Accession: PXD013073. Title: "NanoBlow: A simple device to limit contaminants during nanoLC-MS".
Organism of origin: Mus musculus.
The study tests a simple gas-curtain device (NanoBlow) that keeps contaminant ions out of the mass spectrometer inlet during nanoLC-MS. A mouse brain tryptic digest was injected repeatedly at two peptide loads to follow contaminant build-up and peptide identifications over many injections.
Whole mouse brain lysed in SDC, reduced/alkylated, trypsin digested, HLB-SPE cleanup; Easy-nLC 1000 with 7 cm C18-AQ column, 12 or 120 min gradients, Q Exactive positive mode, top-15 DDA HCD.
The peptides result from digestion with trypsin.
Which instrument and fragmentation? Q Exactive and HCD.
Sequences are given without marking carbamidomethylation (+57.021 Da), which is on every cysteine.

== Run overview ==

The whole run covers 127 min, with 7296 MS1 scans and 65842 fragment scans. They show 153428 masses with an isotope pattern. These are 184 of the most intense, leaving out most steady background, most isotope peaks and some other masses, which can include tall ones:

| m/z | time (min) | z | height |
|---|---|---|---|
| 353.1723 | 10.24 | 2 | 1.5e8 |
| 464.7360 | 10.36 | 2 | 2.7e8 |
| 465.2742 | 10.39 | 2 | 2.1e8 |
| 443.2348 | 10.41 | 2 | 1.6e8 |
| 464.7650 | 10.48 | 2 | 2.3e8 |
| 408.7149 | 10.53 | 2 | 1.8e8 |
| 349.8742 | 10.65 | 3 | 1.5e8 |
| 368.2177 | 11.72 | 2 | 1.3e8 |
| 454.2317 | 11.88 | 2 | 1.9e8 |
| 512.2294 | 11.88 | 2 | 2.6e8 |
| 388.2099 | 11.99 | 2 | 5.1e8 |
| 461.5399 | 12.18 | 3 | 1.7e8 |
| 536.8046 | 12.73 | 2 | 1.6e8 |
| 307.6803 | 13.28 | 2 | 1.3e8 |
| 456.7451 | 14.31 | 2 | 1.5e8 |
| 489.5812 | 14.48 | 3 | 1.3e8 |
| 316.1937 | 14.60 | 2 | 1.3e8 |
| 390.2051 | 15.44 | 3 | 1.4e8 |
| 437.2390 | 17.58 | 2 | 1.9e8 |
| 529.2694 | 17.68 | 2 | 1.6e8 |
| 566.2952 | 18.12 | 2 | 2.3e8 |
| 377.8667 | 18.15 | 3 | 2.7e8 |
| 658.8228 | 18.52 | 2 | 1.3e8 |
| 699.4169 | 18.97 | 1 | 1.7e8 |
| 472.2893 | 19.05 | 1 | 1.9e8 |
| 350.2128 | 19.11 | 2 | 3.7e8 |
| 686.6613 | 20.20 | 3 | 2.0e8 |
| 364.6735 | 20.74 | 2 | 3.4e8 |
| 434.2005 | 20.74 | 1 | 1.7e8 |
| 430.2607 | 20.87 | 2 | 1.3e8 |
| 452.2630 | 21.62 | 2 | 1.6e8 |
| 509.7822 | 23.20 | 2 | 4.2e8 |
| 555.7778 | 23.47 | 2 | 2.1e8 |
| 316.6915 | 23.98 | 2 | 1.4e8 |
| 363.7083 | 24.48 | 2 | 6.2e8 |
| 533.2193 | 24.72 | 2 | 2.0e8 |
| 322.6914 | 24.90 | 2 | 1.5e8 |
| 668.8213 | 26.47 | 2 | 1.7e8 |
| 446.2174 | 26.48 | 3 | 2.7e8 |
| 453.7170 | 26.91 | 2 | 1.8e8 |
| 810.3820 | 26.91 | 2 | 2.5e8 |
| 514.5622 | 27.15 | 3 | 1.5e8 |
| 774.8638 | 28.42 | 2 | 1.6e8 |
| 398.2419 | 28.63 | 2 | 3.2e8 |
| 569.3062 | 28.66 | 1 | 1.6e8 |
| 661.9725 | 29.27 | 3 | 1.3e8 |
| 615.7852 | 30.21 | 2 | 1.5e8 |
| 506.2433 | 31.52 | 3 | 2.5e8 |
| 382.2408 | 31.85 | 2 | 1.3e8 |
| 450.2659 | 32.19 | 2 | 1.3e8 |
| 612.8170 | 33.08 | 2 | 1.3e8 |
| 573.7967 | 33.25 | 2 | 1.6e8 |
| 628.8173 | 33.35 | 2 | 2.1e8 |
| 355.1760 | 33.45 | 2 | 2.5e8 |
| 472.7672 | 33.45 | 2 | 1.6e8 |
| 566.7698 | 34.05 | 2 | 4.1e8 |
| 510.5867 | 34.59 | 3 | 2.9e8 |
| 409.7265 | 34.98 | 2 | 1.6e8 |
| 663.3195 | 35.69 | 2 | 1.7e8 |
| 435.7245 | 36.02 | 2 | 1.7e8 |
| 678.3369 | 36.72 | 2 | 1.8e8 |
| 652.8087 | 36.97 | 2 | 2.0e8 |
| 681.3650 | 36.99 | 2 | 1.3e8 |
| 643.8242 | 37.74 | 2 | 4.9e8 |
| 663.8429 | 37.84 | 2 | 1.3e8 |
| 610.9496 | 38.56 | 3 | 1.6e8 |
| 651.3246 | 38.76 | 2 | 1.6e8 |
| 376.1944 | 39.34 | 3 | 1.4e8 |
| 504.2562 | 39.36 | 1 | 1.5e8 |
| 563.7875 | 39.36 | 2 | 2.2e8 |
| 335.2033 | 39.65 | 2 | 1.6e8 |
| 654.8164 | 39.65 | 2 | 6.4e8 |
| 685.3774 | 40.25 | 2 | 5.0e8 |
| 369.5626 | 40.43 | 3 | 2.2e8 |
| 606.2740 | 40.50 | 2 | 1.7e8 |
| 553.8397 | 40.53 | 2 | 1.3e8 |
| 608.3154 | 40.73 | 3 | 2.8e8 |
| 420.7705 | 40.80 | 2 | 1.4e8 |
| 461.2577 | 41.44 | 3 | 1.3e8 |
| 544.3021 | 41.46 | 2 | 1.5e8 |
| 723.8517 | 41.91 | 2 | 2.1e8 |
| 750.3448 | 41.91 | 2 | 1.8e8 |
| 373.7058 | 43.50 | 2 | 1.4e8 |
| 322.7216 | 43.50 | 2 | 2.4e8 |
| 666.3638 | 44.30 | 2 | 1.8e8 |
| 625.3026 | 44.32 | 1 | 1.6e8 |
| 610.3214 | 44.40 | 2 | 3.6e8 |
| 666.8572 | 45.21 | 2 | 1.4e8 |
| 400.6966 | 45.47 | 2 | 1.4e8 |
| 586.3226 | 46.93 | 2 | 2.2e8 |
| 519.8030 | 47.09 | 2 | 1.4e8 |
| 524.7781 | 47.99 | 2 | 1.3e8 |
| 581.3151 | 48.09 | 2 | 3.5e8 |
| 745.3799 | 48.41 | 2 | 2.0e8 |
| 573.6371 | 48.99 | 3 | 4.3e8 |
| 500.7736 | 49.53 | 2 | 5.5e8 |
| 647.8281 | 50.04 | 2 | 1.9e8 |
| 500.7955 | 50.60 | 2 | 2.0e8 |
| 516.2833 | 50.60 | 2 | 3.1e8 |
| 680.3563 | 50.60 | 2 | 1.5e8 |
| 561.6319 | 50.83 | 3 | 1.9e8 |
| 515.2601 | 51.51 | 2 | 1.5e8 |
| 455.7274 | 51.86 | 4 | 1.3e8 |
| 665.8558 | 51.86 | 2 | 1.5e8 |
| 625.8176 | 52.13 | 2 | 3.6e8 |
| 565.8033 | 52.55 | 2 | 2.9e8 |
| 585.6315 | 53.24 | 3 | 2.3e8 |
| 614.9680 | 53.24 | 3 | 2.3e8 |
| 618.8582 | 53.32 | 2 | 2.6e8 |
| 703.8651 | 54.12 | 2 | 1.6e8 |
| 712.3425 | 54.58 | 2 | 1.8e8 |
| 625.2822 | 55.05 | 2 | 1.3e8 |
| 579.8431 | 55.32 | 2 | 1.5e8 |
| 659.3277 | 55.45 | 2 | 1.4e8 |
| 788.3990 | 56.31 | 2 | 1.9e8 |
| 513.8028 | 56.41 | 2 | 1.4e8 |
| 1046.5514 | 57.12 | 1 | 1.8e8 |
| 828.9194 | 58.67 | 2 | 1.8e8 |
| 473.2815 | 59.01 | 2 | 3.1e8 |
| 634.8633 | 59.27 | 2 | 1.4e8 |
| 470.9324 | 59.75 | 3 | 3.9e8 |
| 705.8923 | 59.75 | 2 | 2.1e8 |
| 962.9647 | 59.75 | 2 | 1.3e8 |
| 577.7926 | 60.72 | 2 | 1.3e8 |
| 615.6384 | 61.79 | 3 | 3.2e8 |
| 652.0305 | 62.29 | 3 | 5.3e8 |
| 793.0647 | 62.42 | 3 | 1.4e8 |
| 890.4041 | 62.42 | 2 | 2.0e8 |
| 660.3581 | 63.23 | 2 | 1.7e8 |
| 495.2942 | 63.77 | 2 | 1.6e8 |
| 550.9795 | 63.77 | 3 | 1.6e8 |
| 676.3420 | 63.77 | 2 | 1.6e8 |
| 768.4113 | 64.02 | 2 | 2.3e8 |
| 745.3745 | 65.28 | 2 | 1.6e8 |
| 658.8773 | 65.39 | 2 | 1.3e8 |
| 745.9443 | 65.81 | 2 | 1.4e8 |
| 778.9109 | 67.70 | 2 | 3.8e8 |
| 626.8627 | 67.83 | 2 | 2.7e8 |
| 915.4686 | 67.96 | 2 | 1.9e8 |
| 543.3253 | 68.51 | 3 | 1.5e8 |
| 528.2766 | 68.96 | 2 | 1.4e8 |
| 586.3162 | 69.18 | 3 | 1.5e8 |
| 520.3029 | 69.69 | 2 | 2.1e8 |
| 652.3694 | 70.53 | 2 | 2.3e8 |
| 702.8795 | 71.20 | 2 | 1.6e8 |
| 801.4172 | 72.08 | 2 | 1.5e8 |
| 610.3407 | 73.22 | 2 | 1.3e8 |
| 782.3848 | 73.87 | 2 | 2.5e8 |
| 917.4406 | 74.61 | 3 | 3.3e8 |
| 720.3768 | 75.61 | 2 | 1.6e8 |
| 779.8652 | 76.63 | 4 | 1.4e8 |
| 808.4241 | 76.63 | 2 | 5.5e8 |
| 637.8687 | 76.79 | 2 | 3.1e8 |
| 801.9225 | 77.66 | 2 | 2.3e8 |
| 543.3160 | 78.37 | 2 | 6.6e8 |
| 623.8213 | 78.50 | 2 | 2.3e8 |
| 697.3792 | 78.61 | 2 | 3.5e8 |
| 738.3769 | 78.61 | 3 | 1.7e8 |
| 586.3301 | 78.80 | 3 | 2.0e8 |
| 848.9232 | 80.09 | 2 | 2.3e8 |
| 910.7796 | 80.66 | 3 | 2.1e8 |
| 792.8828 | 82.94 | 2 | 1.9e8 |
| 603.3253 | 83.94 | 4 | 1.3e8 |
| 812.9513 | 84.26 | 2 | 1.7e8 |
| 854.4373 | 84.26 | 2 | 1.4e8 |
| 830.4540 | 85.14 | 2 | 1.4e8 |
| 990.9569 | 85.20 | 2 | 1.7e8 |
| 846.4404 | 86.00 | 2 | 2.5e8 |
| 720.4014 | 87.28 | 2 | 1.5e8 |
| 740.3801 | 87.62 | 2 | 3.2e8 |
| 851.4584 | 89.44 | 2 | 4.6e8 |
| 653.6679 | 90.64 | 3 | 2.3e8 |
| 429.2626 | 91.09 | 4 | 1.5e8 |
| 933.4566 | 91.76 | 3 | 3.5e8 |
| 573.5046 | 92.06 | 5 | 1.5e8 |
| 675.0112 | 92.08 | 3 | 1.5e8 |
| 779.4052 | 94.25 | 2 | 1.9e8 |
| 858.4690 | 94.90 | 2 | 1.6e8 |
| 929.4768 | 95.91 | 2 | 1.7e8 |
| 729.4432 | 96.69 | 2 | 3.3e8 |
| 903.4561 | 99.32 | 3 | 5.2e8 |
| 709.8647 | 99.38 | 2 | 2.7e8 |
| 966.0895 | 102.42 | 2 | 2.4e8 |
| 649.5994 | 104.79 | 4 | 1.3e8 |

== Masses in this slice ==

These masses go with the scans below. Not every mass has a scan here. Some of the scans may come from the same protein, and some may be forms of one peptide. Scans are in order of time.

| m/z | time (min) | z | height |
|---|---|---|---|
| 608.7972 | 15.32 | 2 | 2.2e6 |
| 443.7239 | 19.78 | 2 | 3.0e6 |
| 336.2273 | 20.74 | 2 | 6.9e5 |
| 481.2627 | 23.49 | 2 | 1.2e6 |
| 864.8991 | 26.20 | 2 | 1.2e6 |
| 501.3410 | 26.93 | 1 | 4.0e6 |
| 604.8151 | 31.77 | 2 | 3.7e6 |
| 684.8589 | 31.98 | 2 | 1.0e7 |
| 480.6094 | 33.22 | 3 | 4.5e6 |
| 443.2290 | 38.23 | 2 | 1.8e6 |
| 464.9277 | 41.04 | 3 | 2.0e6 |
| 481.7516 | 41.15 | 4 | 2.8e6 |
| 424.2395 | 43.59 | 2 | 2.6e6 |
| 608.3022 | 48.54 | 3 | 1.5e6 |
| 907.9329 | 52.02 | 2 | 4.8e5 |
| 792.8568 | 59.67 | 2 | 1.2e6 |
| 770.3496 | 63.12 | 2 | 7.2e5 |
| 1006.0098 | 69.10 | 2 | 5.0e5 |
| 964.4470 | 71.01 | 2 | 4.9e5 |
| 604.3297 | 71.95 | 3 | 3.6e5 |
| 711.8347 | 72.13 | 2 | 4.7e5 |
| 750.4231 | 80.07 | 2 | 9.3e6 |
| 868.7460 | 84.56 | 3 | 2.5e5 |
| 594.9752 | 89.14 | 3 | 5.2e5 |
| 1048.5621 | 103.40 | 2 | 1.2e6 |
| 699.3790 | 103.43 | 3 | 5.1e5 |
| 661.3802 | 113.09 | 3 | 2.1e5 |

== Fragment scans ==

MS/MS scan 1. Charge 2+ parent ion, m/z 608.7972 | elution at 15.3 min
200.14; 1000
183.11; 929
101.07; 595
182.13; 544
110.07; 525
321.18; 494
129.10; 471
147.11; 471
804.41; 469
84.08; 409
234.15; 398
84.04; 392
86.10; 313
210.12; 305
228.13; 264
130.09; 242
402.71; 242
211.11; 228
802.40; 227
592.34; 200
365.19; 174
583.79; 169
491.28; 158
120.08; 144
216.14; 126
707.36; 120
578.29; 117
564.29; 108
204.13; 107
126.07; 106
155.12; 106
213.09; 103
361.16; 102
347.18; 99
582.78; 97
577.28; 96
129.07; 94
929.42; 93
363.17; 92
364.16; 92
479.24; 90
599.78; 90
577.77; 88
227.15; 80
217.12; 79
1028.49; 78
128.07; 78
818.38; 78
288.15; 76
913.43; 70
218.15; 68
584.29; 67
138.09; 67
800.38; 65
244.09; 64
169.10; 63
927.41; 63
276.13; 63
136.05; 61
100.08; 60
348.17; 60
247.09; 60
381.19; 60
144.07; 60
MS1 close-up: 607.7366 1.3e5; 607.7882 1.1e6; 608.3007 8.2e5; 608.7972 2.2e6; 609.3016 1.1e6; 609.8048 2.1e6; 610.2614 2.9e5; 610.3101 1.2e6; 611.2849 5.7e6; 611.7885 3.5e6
Fragment assignments: 147.11 [y1 +K] | 234.15 [y2 +S] | 321.18 [y3 +S] | 491.28 [y5 +GI] | 592.34 [y6 +T] | 707.36 [y7 +D] | 804.41 [y8 +P] | 402.71 [y8²⁺] | 129.10 [y1-H2O] | 130.09 [y1-NH3] | 216.14 [y2-H2O] | 217.12 [y2-NH3] | 288.15 [y6-NH3²⁺] | 101.07 [a1] | 599.78 [precursor-H2O²⁺] | 84.04 [imm(Q-NH3)] | 84.08 [imm(K-NH3)] | 86.10 [imm(L/I)] | 110.07 [imm(H)]
Best candidate: QM(ox)HPDTGISSK, probable, 90%
Protein: Core Histone H2A/H2B/H3 domain-containing protein (H2bc22, Q8C622)

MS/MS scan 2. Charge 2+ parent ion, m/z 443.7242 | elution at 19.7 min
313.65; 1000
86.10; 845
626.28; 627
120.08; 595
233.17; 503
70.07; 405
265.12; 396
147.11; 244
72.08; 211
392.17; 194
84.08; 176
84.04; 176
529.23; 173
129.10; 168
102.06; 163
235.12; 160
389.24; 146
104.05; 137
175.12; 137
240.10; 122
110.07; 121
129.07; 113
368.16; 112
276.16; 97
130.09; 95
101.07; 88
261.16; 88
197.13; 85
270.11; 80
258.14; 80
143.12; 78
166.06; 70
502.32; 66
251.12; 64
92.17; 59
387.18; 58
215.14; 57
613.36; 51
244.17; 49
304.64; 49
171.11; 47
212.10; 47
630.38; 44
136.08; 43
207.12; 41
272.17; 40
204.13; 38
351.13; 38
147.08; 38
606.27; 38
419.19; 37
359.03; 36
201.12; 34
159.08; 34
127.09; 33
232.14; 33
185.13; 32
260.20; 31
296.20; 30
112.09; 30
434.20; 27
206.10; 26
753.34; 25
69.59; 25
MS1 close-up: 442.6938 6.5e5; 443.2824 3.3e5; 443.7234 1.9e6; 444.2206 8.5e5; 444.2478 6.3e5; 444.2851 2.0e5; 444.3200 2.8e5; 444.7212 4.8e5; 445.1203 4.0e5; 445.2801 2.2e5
Fragment assignments: 175.12 [y1 +R] | 232.14 [y2 +G] | 392.17 [y3 +C] | 529.23 [y4 +H] | 265.12 [y4²⁺] | 626.28 [y5 +P] | 313.65 [y5²⁺] | 387.18 [y6²⁺ +F] | 261.16 [b2 +LF] | 233.17 [a2] | 207.12 [internal-PH-CO] | 235.12 [internal-PH] | 70.07 [imm(P)] | 86.10 [imm(L/I)] | 110.07 [imm(H)] | 112.09 [imm(R-NH3)] | 120.08 [imm(F)]
Best candidate: LFPHCGR, secure, 99%
Protein: V-type proton ATPase subunit d 1 (Atp6v0d1, P51863)

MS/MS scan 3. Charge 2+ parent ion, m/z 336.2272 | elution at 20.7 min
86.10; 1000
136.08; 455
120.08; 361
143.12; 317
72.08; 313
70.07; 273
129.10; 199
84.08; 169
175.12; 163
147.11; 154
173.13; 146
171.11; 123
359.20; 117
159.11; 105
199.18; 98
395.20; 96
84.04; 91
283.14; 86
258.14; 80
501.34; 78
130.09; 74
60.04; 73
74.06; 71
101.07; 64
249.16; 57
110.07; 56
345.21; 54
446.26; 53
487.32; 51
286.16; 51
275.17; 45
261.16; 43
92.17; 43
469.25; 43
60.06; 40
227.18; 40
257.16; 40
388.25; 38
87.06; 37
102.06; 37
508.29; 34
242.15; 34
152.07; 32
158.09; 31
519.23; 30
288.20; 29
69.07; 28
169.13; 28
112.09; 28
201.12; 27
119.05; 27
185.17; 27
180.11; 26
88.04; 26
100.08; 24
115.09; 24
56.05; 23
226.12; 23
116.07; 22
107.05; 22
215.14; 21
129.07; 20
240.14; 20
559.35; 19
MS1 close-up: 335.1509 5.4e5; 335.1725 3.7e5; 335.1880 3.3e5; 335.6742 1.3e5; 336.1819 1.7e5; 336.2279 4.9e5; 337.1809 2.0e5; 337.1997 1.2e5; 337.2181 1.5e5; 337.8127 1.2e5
Fragment assignments: none
Best candidate: no reliable match

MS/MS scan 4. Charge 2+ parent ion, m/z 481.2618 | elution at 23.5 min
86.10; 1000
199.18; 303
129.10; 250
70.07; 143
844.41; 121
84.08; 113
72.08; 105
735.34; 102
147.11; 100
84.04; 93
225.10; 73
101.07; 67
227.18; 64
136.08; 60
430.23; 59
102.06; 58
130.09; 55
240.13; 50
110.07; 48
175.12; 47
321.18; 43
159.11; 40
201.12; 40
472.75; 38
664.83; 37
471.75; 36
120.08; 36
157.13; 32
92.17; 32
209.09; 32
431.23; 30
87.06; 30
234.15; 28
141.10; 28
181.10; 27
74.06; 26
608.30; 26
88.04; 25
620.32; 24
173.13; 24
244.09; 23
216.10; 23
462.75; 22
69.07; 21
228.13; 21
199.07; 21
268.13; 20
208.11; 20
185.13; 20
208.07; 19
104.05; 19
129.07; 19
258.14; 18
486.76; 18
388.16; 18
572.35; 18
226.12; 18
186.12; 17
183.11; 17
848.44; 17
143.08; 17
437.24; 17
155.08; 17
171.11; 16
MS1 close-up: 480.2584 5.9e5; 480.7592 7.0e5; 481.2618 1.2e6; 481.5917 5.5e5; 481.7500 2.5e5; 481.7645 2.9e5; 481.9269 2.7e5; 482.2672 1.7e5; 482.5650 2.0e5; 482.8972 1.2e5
Fragment assignments: 147.11 [y1 +K] | 620.32 [y6] | 227.18 [b2 +LI] | 129.10 [y1-H2O] | 130.09 [y1-NH3] | 201.12 [y2-NH3] | 199.18 [a2] | 472.75 [precursor-NH3²⁺] | 74.06 [imm(T)] | 84.04 [imm(E-H2O)] | 84.08 [imm(K-NH3)] | 86.10 [imm(L/I)] | 88.04 [imm(D)] | 102.06 [imm(E)]
Best candidate: LIDAETTAK, secure, 99%
Protein: Triokinase/FMN cyclase (Tkfc, Q8VC30)

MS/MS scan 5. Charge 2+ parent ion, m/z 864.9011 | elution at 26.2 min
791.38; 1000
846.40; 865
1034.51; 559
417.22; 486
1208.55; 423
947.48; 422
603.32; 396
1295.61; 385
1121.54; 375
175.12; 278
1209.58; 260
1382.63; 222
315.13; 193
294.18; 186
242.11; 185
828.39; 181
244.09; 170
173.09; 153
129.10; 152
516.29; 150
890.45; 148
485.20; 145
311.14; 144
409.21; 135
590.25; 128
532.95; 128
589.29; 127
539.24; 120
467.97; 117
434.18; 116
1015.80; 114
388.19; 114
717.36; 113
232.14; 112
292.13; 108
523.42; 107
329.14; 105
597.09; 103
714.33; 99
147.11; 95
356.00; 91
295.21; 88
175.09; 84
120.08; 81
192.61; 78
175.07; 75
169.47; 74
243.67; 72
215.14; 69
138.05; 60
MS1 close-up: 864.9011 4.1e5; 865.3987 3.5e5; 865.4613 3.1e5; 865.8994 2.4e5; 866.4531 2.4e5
Fragment assignments: 175.12 [y1 +R] | 232.14 [y2 +G] | 417.22 [y4 +GQ] | 516.29 [y5 +V] | 603.32 [y6 +S] | 791.38 [y8 +GM] | 890.45 [y9 +V] | 947.48 [y10 +G] | 1034.51 [y11 +S] | 1121.54 [y12 +S] | 1208.55 [y13 +S] | 1295.61 [y14 +S] | 1382.63 [y15 +S] | 173.09 [b2 +AT] | 434.18 [b5 +SSS] | 242.11 [b3-H2O] | 329.14 [b4-H2O] | 590.25 [b7-H2O] | 175.07 [internal-SS]
Best candidate: ATSSSSSSSGVGMSVGQGR, secure, 99%
Protein: Lamin-B2 (Lmnb2, P21619)

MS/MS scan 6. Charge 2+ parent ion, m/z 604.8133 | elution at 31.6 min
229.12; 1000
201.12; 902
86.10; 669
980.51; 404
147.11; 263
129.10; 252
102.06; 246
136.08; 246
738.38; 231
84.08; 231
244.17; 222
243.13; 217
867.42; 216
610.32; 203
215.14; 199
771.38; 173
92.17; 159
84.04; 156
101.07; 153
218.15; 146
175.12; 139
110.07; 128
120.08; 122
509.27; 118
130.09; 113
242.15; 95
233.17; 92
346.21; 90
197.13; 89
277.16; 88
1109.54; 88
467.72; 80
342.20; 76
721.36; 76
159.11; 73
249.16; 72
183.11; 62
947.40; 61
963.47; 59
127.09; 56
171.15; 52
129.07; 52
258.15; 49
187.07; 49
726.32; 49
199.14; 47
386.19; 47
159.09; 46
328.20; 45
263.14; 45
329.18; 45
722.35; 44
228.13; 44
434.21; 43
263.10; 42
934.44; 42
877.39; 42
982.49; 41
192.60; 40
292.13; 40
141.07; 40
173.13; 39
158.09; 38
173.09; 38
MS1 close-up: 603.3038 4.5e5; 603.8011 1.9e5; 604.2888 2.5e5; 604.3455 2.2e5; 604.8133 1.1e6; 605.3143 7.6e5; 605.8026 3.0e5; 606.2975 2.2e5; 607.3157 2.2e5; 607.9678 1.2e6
Fragment assignments: 147.11 [y1 +K] | 218.15 [y2 +A] | 346.21 [y3 +Q] | 509.27 [y4 +Y] | 610.32 [y5 +T] | 738.38 [y6 +Q] | 867.42 [y7 +E] | 434.21 [y7²⁺] | 980.51 [y8 +L] | 1109.54 [y9 +E] | 229.12 [b2 +VE] | 342.20 [b3 +L] | 129.10 [y1-H2O] | 130.09 [y1-NH3] | 328.20 [y3-H2O] | 329.18 [y3-NH3] | 963.47 [y8-NH3] | 201.12 [a2] | 215.14 [internal-EL-CO] | 243.13 [internal-EL] | 292.13 [internal-YQ] | 84.04 [imm(E-H2O)] | 84.08 [imm(K-NH3)] | 86.10 [imm(L/I)] | 101.07 [imm(Q)] | 102.06 [imm(E)] | 136.08 [imm(Y)]
Best candidate: VELEQTYQAK, secure, 99%
Protein: Lamin-B2 (Lmnb2, P21619)

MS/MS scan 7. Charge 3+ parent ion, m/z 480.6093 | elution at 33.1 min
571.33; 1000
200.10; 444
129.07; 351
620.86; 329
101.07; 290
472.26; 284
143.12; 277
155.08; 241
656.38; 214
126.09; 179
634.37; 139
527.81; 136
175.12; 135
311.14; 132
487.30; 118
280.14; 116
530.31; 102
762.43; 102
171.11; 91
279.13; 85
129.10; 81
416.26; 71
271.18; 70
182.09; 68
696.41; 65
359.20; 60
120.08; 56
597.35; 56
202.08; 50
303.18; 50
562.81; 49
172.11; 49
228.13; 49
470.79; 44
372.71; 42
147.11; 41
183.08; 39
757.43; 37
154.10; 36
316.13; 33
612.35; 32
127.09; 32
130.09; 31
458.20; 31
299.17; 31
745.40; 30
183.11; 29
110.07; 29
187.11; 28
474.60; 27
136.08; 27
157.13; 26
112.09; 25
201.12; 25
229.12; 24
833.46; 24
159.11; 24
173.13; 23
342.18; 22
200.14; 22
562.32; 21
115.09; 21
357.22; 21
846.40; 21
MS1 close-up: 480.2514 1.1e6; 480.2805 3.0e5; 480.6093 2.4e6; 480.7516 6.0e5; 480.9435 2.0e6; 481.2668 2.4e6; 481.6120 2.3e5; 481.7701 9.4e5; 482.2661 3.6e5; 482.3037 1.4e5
Fragment assignments: 175.12 [y1 +R] | 359.20 [y3 +PS] | 357.22 [y6²⁺ +VVR] | 470.79 [y8²⁺ +NI] | 527.81 [y9²⁺ +N] | 571.33 [y10²⁺ +S] | 620.86 [y11²⁺ +V] | 656.38 [y12²⁺ +A] | 129.07 [b2 +GA] | 200.10 [b3 +A] | 299.17 [b4 +V] | 342.18 [y3-NH3] | 597.35 [y5-NH3] | 696.41 [y6-NH3] | 562.32 [y10-H2O²⁺] | 562.81 [y10-NH3²⁺] | 612.35 [y11-NH3²⁺] | 182.09 [b3-H2O] | 101.07 [a2] | 172.11 [a3] | 271.18 [a4] | 474.60 [precursor-H2O³⁺] | 143.12 [internal-AV-CO] | 159.11 [internal-VS-CO] | 171.11 [internal-AV] | 187.11 [internal-VS] | 200.14 [internal-NI-CO] | 202.08 [internal-SN] | 228.13 [internal-NI] | 316.13 [internal-SNN] | 112.09 [imm(R-NH3)]
Best candidate: GAAVSNNIVVRPSR, secure, 99%
Protein: Neuronal cell adhesion molecule (Nrcam, Q810U4)

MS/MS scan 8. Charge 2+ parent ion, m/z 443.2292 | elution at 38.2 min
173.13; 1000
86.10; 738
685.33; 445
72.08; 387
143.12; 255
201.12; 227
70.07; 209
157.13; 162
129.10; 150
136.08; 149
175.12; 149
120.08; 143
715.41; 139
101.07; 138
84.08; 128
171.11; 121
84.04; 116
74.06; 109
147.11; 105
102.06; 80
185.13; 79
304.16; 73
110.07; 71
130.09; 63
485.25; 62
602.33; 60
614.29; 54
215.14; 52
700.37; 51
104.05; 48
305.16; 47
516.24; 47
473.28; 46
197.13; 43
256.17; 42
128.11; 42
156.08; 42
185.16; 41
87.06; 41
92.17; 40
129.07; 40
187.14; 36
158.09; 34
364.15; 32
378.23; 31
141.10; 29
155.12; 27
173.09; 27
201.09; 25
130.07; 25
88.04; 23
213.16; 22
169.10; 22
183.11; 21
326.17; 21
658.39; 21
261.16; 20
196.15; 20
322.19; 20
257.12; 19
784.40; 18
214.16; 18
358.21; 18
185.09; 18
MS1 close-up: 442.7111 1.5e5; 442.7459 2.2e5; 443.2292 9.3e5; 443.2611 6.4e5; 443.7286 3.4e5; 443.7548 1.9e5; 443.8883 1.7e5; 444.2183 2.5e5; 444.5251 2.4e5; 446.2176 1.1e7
Fragment assignments: 175.12 [y1 +R] | 322.19 [y2 +F] | 485.25 [y3 +Y] | 614.29 [y4 +E] | 685.33 [y5 +A] | 784.40 [y6 +V] | 201.12 [b2 +TV] | 158.09 [y1-NH3] | 305.16 [y2-NH3] | 183.11 [b2-H2O] | 74.06 [a1] | 173.13 [a2] | 143.12 [internal-VA-CO] | 171.11 [internal-VA] | 173.09 [internal-AE-CO] | 201.09 [internal-AE] | 364.15 [internal-AEY] | 72.08 [imm(V)] | 84.04 [imm(E-H2O)] | 102.06 [imm(E)] | 120.08 [imm(F)] | 136.08 [imm(Y)]
Best candidate: TVAEYFR, secure, 99%
Protein: ATP synthase F(1) complex catalytic subunit beta, mitochondrial (Atp5f1b, P56480)

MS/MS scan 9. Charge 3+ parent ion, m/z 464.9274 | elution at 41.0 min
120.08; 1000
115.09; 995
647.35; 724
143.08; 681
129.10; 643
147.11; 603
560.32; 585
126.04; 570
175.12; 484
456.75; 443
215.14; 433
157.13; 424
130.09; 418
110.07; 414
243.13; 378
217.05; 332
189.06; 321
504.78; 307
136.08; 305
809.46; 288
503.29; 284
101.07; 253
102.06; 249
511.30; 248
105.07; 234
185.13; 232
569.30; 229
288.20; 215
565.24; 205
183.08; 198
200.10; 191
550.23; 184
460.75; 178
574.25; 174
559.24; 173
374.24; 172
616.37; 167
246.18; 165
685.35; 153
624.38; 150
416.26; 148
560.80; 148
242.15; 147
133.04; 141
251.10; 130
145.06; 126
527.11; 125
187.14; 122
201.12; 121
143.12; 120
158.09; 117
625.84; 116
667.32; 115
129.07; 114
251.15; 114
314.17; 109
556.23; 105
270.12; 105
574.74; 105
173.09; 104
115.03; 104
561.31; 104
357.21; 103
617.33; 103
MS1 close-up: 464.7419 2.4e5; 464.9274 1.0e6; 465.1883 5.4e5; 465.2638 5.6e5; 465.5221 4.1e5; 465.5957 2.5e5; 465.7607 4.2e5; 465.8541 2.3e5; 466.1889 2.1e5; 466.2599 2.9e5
Fragment assignments: 147.11 [y1 +K] | 374.24 [y3 +NI] | 511.30 [y4 +H] | 624.38 [y5 +L] | 809.46 [y7 +NA] | 504.78 [y9²⁺ +AQ] | 569.30 [y10²⁺ +E] | 625.84 [y11²⁺ +L] | 143.08 [b2 +AA] | 129.10 [y1-H2O] | 130.09 [y1-NH3] | 357.21 [y3-NH3] | 460.75 [y8-NH3²⁺] | 617.33 [y11-NH3²⁺] | 115.09 [a2] | 314.17 [internal-ALE] | 101.07 [imm(Q)] | 102.06 [imm(E)] | 110.07 [imm(H)]
Best candidate: AALEAQNALHNIK, secure, 99%
Protein: CUGBP Elav-like family member 2 (Celf2, Q9Z0H4)

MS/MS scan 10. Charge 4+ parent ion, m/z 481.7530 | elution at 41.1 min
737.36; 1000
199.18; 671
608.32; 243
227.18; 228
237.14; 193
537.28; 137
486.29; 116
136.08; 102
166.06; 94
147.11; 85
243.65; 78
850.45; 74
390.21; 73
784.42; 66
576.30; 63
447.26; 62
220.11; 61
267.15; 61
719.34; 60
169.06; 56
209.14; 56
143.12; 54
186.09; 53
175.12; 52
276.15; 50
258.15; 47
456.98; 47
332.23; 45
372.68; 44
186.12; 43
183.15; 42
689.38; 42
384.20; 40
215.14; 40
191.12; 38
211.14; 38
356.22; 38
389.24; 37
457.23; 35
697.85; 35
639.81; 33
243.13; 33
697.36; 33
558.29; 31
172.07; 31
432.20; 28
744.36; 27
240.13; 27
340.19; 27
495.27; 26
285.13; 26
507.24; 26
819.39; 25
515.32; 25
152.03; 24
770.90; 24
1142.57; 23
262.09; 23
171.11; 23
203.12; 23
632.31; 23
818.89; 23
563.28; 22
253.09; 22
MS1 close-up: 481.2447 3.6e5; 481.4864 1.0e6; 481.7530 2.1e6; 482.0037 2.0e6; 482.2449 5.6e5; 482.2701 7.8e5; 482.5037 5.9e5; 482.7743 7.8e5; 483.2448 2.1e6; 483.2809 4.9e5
Fragment assignments: 147.11 [y1 +K] | 276.15 [y2 +E] | 389.24 [y3 +L] | 486.29 [y4 +P] | 243.65 [y4²⁺] | 784.42 [y7 +PSN] | 697.36 [y12²⁺] | 770.90 [y13²⁺ +F] | 563.28 [y14³⁺ +F] | 456.98 [y15⁴⁺ +H] | 237.14 [b2 +VH] | 384.20 [b3 +F] | 632.31 [b5 +FT] | 258.15 [y2-H2O] | 209.14 [a2] | 457.23 [y15⁴⁺ iso1] | 697.85 [y12²⁺ iso1]
Best candidate: VHFFTQDHKPSNPLEK, secure, 99%
Protein: Protein phosphatase 1A (Ppm1a, P49443)
Further peaks fit a co-eluting peptide: LIEAFSQR (2+), giving 175.12 [y1] | 227.18 [b2] | 356.22 [b3] | 390.21 [y3] | 537.28 [y4] | 608.32 [y5] | 737.36 [y6] | 850.45 [y7]

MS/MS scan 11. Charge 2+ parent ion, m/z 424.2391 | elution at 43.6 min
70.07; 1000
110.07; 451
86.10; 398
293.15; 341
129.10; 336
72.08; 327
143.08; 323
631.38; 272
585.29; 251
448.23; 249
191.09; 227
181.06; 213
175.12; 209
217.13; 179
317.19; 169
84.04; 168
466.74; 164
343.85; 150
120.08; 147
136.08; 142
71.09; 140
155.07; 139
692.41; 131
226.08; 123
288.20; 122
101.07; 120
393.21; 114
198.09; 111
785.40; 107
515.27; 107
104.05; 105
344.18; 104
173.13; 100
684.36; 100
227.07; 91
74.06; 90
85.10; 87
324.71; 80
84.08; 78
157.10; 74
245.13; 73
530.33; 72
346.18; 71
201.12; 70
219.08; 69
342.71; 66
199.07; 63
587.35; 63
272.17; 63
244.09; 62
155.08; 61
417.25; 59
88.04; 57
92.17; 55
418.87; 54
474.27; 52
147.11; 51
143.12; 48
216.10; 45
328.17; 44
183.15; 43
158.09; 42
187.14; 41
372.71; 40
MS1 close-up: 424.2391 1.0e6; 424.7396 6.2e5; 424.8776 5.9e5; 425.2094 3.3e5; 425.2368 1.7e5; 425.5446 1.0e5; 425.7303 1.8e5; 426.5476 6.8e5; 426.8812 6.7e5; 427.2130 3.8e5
Fragment assignments: 175.12 [y1 +R] | 288.20 [y2 +L] | 417.25 [y3 +E] | 530.33 [y4 +L] | 631.38 [y5 +T] | 216.10 [b2 +QS] | 158.09 [y1-NH3] | 198.09 [b2-H2O] | 199.07 [b2-NH3] | 101.07 [a1] | 74.06 [imm(T)] | 84.04 [imm(E-H2O)] | 86.10 [imm(L/I)]
Best candidate: QSTLELR at M+1, probable, 85%

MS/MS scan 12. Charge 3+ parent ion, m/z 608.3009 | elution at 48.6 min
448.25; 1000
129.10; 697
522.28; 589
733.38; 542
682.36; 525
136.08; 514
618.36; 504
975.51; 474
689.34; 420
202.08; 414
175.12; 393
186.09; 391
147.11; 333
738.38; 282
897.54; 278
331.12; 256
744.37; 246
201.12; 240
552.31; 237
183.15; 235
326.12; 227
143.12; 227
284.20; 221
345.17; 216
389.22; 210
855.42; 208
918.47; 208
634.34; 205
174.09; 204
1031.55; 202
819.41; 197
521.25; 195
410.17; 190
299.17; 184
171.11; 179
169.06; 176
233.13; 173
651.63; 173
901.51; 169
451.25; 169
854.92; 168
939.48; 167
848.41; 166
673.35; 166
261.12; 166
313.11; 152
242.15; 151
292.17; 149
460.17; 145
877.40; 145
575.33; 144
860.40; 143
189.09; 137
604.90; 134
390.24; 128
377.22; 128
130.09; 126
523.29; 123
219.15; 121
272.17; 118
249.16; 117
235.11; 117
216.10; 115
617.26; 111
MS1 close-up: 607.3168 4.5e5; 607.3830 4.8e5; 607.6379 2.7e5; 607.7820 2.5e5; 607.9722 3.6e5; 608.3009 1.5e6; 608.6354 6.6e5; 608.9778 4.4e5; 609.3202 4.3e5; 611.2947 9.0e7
Fragment assignments: 175.12 [y1 +R] | 377.22 [y3 +TT] | 448.25 [y4 +A] | 618.36 [y6 +GI] | 733.38 [y7 +D] | 975.51 [y9 +EI] | 552.31 [y10²⁺ +K] | 682.36 [y12²⁺ +PY] | 854.92 [y15²⁺ +SEE] | 202.08 [b2 +NS] | 331.12 [b3 +E] | 460.17 [b4 +E] | 313.11 [b3-H2O] | 174.09 [a2] | 242.15 [internal-GIA] | 389.22 [internal-PYK] | 136.08 [imm(Y)]
Best candidate: NSEEPYKEIDGIATTR, secure, 99%
Protein: Receptor-type tyrosine-protein phosphatase delta (Ptprd, Q64487)

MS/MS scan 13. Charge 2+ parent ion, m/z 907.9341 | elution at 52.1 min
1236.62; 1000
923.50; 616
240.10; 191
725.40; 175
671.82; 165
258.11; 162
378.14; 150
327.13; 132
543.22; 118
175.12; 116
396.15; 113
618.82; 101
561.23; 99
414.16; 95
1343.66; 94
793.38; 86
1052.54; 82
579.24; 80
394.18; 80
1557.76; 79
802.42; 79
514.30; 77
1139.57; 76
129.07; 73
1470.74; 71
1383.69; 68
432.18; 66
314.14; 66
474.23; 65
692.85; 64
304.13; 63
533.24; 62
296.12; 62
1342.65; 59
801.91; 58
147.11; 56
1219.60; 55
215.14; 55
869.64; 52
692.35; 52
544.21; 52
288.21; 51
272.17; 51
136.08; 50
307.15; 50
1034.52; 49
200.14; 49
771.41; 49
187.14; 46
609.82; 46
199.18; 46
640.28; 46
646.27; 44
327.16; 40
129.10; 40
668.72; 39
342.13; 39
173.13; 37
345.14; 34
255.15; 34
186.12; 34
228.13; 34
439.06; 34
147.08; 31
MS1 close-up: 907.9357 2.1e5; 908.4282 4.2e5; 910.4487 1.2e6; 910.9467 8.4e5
Fragment assignments: 175.12 [y1 +R] | 288.21 [y2 +L] | 514.30 [y4 +PE] | 725.40 [y6 +PN] | 923.50 [y8 +PT] | 1052.54 [y9 +E] | 1139.57 [y10 +S] | 1236.62 [y11 +P] | 618.82 [y11²⁺] | 1383.69 [y12 +F] | 692.35 [y12²⁺] | 1470.74 [y13 +S] | 1557.76 [y14 +S] | 258.11 [b2 +EQ] | 345.14 [b3 +S] | 432.18 [b4 +S] | 579.24 [b5 +F] | 1034.52 [y9-H2O] | 1219.60 [y11-NH3] | 240.10 [b2-H2O] | 327.13 [b3-H2O] | 414.16 [b4-H2O] | 561.23 [b5-H2O] | 296.12 [internal-PSE-H2O] | 314.14 [internal-PSE] | 692.85 [y12²⁺ iso1]
Best candidate: EQSSFPSEPTPNPELR, secure, 99%
Protein: Cdc42 effector protein 1 (Cdc42ep1, Q91W92)

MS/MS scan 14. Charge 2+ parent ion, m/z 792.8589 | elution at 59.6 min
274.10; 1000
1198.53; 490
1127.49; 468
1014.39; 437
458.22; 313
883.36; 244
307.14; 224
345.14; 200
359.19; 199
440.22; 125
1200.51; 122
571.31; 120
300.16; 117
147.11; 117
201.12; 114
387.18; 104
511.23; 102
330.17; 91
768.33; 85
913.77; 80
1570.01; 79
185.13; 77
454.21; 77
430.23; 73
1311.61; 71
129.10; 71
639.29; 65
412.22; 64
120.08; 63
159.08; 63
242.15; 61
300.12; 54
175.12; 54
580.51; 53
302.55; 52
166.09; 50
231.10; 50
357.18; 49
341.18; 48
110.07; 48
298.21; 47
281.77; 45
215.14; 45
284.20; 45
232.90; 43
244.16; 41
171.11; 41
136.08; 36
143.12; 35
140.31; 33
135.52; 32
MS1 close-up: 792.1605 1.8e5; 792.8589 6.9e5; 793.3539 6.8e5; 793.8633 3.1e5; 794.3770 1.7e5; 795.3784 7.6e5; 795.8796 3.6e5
Fragment assignments: 147.11 [y1 +K] | 307.14 [y2 +C] | 454.21 [y3 +F] | 511.23 [y4 +G] | 639.29 [y5 +Q] | 768.33 [y6 +E] | 883.36 [y7 +D] | 1014.39 [y8 +M] | 1127.49 [y9 +L] | 1198.53 [y10 +A] | 1311.61 [y11 +I] | 159.08 [b2 +TG] | 274.10 [b3 +D] | 387.18 [b4 +I] | 458.22 [b5 +A] | 571.31 [b6 +L] | 129.10 [y1-H2O] | 440.22 [b5-H2O] | 359.19 [a4] | 430.23 [a5] | 185.13 [internal-IA] | 298.21 [internal-IAL] | 300.16 [internal-DIA] | 357.18 [internal-GDIA] | 120.08 [imm(F)]
Best candidate: TGDIALMDEQGFCK, secure, 99%
Protein: Medium-chain acyl-CoA ligase ACSF2, mitochondrial (Acsf2, Q8VCW8)

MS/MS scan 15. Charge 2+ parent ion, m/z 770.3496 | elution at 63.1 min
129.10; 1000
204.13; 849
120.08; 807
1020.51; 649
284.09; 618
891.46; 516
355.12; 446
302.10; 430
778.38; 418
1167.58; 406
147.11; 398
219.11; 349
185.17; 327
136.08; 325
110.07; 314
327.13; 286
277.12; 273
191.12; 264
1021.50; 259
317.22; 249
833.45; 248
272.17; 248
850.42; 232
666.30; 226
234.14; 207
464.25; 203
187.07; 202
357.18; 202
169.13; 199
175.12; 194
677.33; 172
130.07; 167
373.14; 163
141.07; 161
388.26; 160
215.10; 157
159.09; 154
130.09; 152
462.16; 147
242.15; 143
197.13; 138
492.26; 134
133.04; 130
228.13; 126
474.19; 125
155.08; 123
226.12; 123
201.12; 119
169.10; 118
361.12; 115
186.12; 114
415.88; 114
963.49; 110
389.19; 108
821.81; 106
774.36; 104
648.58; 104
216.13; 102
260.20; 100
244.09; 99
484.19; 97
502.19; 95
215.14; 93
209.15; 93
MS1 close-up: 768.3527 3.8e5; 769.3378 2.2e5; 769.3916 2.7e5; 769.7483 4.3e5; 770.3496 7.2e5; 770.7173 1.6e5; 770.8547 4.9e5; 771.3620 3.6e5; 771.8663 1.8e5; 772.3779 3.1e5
Fragment assignments: 147.11 [y1 +K] | 204.13 [y2 +G] | 317.22 [y3 +I] | 388.26 [y4 +A] | 677.33 [y6 +CE] | 778.38 [y7 +T] | 891.46 [y8 +L] | 1020.51 [y9 +E] | 1167.58 [y10 +F] | 187.07 [b2 +EG] | 302.10 [b3 +D] | 373.14 [b4 +A] | 129.10 [y1-H2O] | 130.09 [y1-NH3] | 186.12 [y2-H2O] | 284.09 [b3-H2O] | 355.12 [b4-H2O] | 502.19 [b5-H2O] | 191.12 [internal-AF-CO] | 197.13 [internal-LT-H2O] | 215.14 [internal-LT] | 219.11 [internal-AF] | 242.15 [internal-AIG] | 244.09 [internal-GDA] | 277.12 [internal-FE] | 361.12 [internal-CEA] | 462.16 [internal-TCEA] | 120.08 [imm(F)] | 133.04 [imm(C(cam))]
Best candidate: EGDAFELTCEAIGK, secure, 99%
Protein: Cell adhesion molecule 1 (Cadm1, Q8R5M8)

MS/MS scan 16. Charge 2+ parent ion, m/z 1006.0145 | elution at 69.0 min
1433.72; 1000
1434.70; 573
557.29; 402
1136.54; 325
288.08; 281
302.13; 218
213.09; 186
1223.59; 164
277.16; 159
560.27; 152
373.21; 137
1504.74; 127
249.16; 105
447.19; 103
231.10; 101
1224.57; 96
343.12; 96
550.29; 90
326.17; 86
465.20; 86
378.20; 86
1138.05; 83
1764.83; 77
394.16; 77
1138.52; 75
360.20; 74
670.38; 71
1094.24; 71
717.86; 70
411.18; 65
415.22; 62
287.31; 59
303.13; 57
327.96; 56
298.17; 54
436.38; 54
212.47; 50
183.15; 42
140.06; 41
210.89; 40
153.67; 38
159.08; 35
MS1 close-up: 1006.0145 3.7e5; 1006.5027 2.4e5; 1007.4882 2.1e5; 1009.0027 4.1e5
Fragment assignments: 373.21 [y3 +PEK] | 557.29 [y5 +PS] | 670.38 [y6 +L] | 1136.54 [y10] | 1223.59 [y11 +S] | 1433.72 [y13 +PL] | 1504.74 [y14 +A] | 277.16 [b2 +LY] | 378.20 [b3 +T] | 360.20 [b3-H2O] | 560.27 [b5-H2O] | 249.16 [a2] | 213.09 [internal-TE-H2O] | 231.10 [internal-TE] | 298.17 [internal-PLS] | 302.13 [internal-TEA] | 394.16 [internal-YTE] | 465.20 [internal-YTEA]
Best candidate: LYTEAPLSSESYLPSPEK, probable, 90%
Protein: Inactive phospholipase C-like protein 1 (Plcl1, Q3USB7)

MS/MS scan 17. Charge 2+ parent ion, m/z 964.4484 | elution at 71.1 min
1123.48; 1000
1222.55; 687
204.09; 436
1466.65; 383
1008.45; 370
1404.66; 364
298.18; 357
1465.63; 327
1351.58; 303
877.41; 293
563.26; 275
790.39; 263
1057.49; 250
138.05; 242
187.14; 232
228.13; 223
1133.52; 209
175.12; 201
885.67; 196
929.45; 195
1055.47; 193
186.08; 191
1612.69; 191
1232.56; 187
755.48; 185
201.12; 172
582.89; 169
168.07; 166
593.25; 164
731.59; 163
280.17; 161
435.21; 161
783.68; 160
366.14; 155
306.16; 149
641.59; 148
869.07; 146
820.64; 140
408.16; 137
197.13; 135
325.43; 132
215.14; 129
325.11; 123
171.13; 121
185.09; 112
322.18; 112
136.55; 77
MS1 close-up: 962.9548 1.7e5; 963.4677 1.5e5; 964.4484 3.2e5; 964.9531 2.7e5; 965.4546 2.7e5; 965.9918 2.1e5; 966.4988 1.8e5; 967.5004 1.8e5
Fragment assignments: 175.12 [y1 +R] | 306.16 [y2 +M] | 435.21 [y3 +E] | 563.26 [y4 +Q] | 790.39 [y6 +NI] | 877.41 [y7 +S] | 1008.45 [y8 +M] | 1123.48 [y9 +D] | 1222.55 [y10 +V] | 1351.58 [y11 +E] | 1465.63 [y12 +N] | 1612.69 [y13 +F] | 215.14 [b2 +LT] | 197.13 [b2-H2O] | 298.18 [b3-H2O] | 187.14 [a2] | 228.13 [internal-NI]
Best candidate: LTTFNEVDMSNIQEMR, secure, 99%
Protein: Dihydrolipoyllysine-residue succinyltransferase component of 2-oxoglutarate dehydrogenase complex, mitochondrial (Dlst, Q9D2G2)

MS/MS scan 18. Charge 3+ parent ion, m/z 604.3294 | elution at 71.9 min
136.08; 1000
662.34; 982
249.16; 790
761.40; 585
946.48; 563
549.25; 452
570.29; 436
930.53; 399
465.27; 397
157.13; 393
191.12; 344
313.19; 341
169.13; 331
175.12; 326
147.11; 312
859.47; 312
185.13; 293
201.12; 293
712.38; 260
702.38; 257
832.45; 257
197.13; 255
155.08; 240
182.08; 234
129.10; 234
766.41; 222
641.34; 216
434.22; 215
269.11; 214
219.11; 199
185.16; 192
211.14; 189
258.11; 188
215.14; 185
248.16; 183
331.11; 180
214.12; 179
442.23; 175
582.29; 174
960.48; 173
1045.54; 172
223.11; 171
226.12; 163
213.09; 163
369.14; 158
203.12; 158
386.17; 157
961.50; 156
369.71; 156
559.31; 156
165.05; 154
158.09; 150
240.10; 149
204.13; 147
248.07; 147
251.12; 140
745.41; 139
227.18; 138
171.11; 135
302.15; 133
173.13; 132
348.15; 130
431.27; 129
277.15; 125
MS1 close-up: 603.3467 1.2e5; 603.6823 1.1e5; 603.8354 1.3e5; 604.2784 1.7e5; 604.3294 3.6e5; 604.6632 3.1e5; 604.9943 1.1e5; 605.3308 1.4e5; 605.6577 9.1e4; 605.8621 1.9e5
Fragment assignments: 147.11 [y1 +K] | 248.16 [y2 +T] | 434.22 [y4 +DA] | 549.25 [y5 +D] | 662.34 [y6 +I] | 761.40 [y7 +V] | 832.45 [y8 +A] | 946.48 [y9 +N] | 1045.54 [y10 +V] | 185.13 [b2 +AL] | 313.19 [b3 +Q] | 442.23 [b4 +E] | 570.29 [b5 +Q] | 766.41 [b7 +PV] | 129.10 [y1-H2O] | 961.50 [b9-H2O] | 157.13 [a2] | 386.17 [internal-QEQ]
Best candidate: ALQEQPVVNAVIDDATK, secure, 99%
Protein: Dihydrolipoyllysine-residue succinyltransferase component of 2-oxoglutarate dehydrogenase complex, mitochondrial (Dlst, Q9D2G2)

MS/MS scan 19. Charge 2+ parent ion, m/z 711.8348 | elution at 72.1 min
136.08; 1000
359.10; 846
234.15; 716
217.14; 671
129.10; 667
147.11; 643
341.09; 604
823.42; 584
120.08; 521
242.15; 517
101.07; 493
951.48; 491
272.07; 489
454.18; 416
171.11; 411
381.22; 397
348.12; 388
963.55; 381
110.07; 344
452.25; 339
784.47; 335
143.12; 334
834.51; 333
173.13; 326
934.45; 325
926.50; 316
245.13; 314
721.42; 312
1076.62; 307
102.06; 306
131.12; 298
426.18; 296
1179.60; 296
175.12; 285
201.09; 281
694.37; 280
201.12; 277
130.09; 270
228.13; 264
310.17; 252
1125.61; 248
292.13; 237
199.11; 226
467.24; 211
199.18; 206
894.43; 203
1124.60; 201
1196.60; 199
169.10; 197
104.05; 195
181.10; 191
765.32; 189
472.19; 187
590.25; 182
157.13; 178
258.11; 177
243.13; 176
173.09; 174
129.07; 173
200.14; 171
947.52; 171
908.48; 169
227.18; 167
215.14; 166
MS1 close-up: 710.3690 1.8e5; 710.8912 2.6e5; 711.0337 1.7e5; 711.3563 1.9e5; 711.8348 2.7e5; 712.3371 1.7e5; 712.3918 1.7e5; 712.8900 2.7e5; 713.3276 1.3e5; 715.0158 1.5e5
Fragment assignments: 147.11 [y1 +K] | 234.15 [y2 +S] | 381.22 [y3 +F] | 452.25 [y4 +A] | 694.37 [y6 +EL] | 823.42 [y7 +E] | 951.48 [y8 +Q] | 272.07 [b2 +CQ(-nh3)] | 359.10 [b3 +S] | 472.19 [b4 +L] | 129.10 [y1-H2O] | 130.09 [y1-NH3] | 934.45 [y8-NH3] | 467.24 [y8-H2O²⁺] | 341.09 [b3-H2O] | 454.18 [b4-H2O] | 101.07 [imm(Q)] | 102.06 [imm(E)] | 120.08 [imm(F)]
Best candidate: CQ(-nh3)SLQEELAFSK, favoured, 75%
Protein: Lamin-B2 (Lmnb2, P21619), if the peptide is right

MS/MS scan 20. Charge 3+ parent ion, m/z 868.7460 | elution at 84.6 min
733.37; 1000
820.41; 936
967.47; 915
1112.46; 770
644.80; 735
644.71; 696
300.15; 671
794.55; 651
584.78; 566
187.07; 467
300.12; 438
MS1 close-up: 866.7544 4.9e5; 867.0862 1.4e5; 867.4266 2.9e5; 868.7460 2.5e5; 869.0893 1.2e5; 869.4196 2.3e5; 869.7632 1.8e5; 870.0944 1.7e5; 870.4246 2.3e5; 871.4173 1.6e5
Fragment assignments: 733.37 [y7] | 820.41 [y8 +S] | 967.47 [y9 +F] | 187.07 [b2 +EG] | 300.15 [b3 +L] | 300.12 [internal-PSD]
Best candidate: EGLLPASDQEAGGPSDIFSSSSPLDK, uncertain, 60%
Protein: WASH complex subunit 2 (Washc2, Q6PGL7), if the peptide is right

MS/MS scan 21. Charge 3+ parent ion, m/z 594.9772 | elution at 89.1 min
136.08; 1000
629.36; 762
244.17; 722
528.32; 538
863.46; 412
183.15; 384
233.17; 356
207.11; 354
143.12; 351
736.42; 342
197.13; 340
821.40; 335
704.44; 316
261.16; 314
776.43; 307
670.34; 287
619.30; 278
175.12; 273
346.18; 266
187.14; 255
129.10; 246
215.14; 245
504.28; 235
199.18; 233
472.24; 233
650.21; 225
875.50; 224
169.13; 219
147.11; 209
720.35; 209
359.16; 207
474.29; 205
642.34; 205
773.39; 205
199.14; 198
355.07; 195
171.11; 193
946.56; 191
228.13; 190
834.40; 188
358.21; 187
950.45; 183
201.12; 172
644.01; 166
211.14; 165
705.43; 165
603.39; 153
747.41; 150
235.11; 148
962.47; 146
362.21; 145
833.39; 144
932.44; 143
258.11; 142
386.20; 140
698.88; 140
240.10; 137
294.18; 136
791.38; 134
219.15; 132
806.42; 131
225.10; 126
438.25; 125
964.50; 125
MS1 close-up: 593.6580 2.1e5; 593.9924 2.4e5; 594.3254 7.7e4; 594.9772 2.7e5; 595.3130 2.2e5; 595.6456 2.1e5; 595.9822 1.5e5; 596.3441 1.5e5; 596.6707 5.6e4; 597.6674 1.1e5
Fragment assignments: 147.11 [y1 +K] | 244.17 [y2 +P] | 358.21 [y3 +N] | 528.32 [y5 +GL] | 629.36 [y6 +T] | 776.43 [y7 +F] | 863.46 [y8 +S] | 215.14 [b2 +IT] | 472.24 [b4 +EQ] | 642.34 [b6 +IG] | 773.39 [b7 +M] | 129.10 [y1-H2O] | 197.13 [b2-H2O] | 187.14 [a2] | 359.16 [internal-TEQ] | 386.20 [internal-TGLN]
Best candidate: ITEQIGMFSFTGLNPK, secure, 99%
Protein: Aspartate aminotransferase, cytoplasmic (Got1, P05201)

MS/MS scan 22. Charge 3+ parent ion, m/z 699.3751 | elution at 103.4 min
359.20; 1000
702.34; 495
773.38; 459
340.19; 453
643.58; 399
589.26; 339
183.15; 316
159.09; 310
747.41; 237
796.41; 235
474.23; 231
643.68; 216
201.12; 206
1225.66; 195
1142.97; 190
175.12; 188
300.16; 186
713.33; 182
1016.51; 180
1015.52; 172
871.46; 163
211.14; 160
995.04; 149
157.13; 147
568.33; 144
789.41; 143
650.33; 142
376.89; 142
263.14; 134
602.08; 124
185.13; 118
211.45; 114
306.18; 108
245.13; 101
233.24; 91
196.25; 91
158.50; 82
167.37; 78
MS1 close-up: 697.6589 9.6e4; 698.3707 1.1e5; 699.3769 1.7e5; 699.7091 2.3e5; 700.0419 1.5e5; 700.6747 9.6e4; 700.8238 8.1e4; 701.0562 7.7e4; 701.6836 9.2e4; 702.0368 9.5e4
Fragment assignments: 175.12 [y1 +R] | 359.20 [y3 +PS] | 474.23 [y4 +D] | 589.26 [y5 +D] | 702.34 [y6 +L] | 773.38 [y7 +A] | 1015.52 [y9 +EI] | 1225.66 [y11 +PI] | 201.12 [b2 +IS] | 871.46 [b8] | 157.13 [internal-IA-CO] | 183.15 [internal-PI-CO] | 185.13 [internal-IA] | 211.14 [internal-PI] | 300.16 [internal-ALD] | 340.19 [internal-PIE] | 159.09 [imm(W)]
Best candidate: ISWLTNGVPIEIALDDPSR, secure, 99%
Protein: Neuronal cell adhesion molecule (Nrcam, Q810U4)

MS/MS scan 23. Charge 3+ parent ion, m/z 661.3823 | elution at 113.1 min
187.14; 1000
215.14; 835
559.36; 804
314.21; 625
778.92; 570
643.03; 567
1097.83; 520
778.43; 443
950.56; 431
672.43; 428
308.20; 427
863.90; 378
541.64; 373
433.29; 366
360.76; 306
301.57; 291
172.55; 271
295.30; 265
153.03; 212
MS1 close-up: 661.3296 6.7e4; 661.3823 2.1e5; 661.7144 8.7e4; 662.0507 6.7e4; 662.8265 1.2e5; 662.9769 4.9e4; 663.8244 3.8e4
Fragment assignments: 559.36 [y5] | 672.43 [y6 +I] | 778.43 [y14²⁺] | 215.14 [b2 +TI] | 314.21 [b3 +V] | 950.56 [b9] | 187.14 [a2] | 308.20 [internal-LPP]
Best candidate: TIVLPPLTDQTMIGTLLR, probable, 90%
Protein: Protein unc-13 homolog A (Unc13a, Q4KUS2)

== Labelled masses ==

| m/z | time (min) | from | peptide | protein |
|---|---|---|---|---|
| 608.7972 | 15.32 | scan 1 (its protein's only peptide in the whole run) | QM(ox)HPDTGISSK | H2bc22 (rests on one peptide) |
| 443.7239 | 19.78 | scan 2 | LFPHCGR | Atp6v0d1 |
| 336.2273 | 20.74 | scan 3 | unlabelled | - |
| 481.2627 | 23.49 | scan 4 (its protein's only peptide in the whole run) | LIDAETTAK | Tkfc (rests on one peptide) |
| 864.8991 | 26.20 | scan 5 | ATSSSSSSSGVGMSVGQGR | Lmnb2 |
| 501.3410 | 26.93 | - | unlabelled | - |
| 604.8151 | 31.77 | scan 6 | VELEQTYQAK | Lmnb2 |
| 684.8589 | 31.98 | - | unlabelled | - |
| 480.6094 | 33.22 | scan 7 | GAAVSNNIVVRPSR | Nrcam |
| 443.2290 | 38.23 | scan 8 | TVAEYFR | Atp5f1b |
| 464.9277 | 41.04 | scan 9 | AALEAQNALHNIK | Celf2 |
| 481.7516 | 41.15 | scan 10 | VHFFTQDHKPSNPLEK | Ppm1a |
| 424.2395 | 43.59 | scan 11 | QSTLELR at M+1 | - |
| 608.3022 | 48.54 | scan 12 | NSEEPYKEIDGIATTR | Ptprd |
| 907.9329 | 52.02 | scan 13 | EQSSFPSEPTPNPELR | Cdc42ep1 |
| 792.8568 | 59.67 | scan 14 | TGDIALMDEQGFCK | Acsf2 |
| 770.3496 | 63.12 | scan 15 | EGDAFELTCEAIGK | Cadm1 |
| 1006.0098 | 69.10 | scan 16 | LYTEAPLSSESYLPSPEK | Plcl1 |
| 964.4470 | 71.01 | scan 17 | LTTFNEVDMSNIQEMR | Dlst |
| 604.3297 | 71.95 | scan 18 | ALQEQPVVNAVIDDATK | Dlst |
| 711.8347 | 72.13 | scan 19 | CQ(-nh3)SLQEELAFSK (uncertain) | Lmnb2, if the peptide is right |
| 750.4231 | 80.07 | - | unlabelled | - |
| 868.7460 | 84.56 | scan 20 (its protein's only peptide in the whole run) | EGLLPASDQEAGGPSDIFSSSSPLDK (uncertain) | Washc2, if the peptide is right (rests on one peptide) |
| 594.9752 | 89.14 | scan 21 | ITEQIGMFSFTGLNPK | Got1 |
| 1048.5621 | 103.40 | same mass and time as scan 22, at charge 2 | ISWLTNGVPIEIALDDPSR | Nrcam |
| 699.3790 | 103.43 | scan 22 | ISWLTNGVPIEIALDDPSR | Nrcam |
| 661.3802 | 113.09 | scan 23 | TIVLPPLTDQTMIGTLLR | Unc13a |

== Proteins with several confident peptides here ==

- Scans 5 and 6: 2 peptides of Lamin-B2 (Lmnb2, P21619). These scans cover residues 254-263 and 395-413 of its 596 residues. Scan 19 may belong here too.
- Scans 7 and 22: 2 peptides of Neuronal cell adhesion molecule (Nrcam, Q810U4). These scans cover residues 124-137 and 386-404 of its 1256 residues.
- Scans 17 and 18: 2 peptides of Dihydrolipoyllysine-residue succinyltransferase component of 2-oxoglutarate dehydrogenase complex, mitochondrial (Dlst, Q9D2G2). These scans cover residues 249-264 and 292-308 of its 454 residues.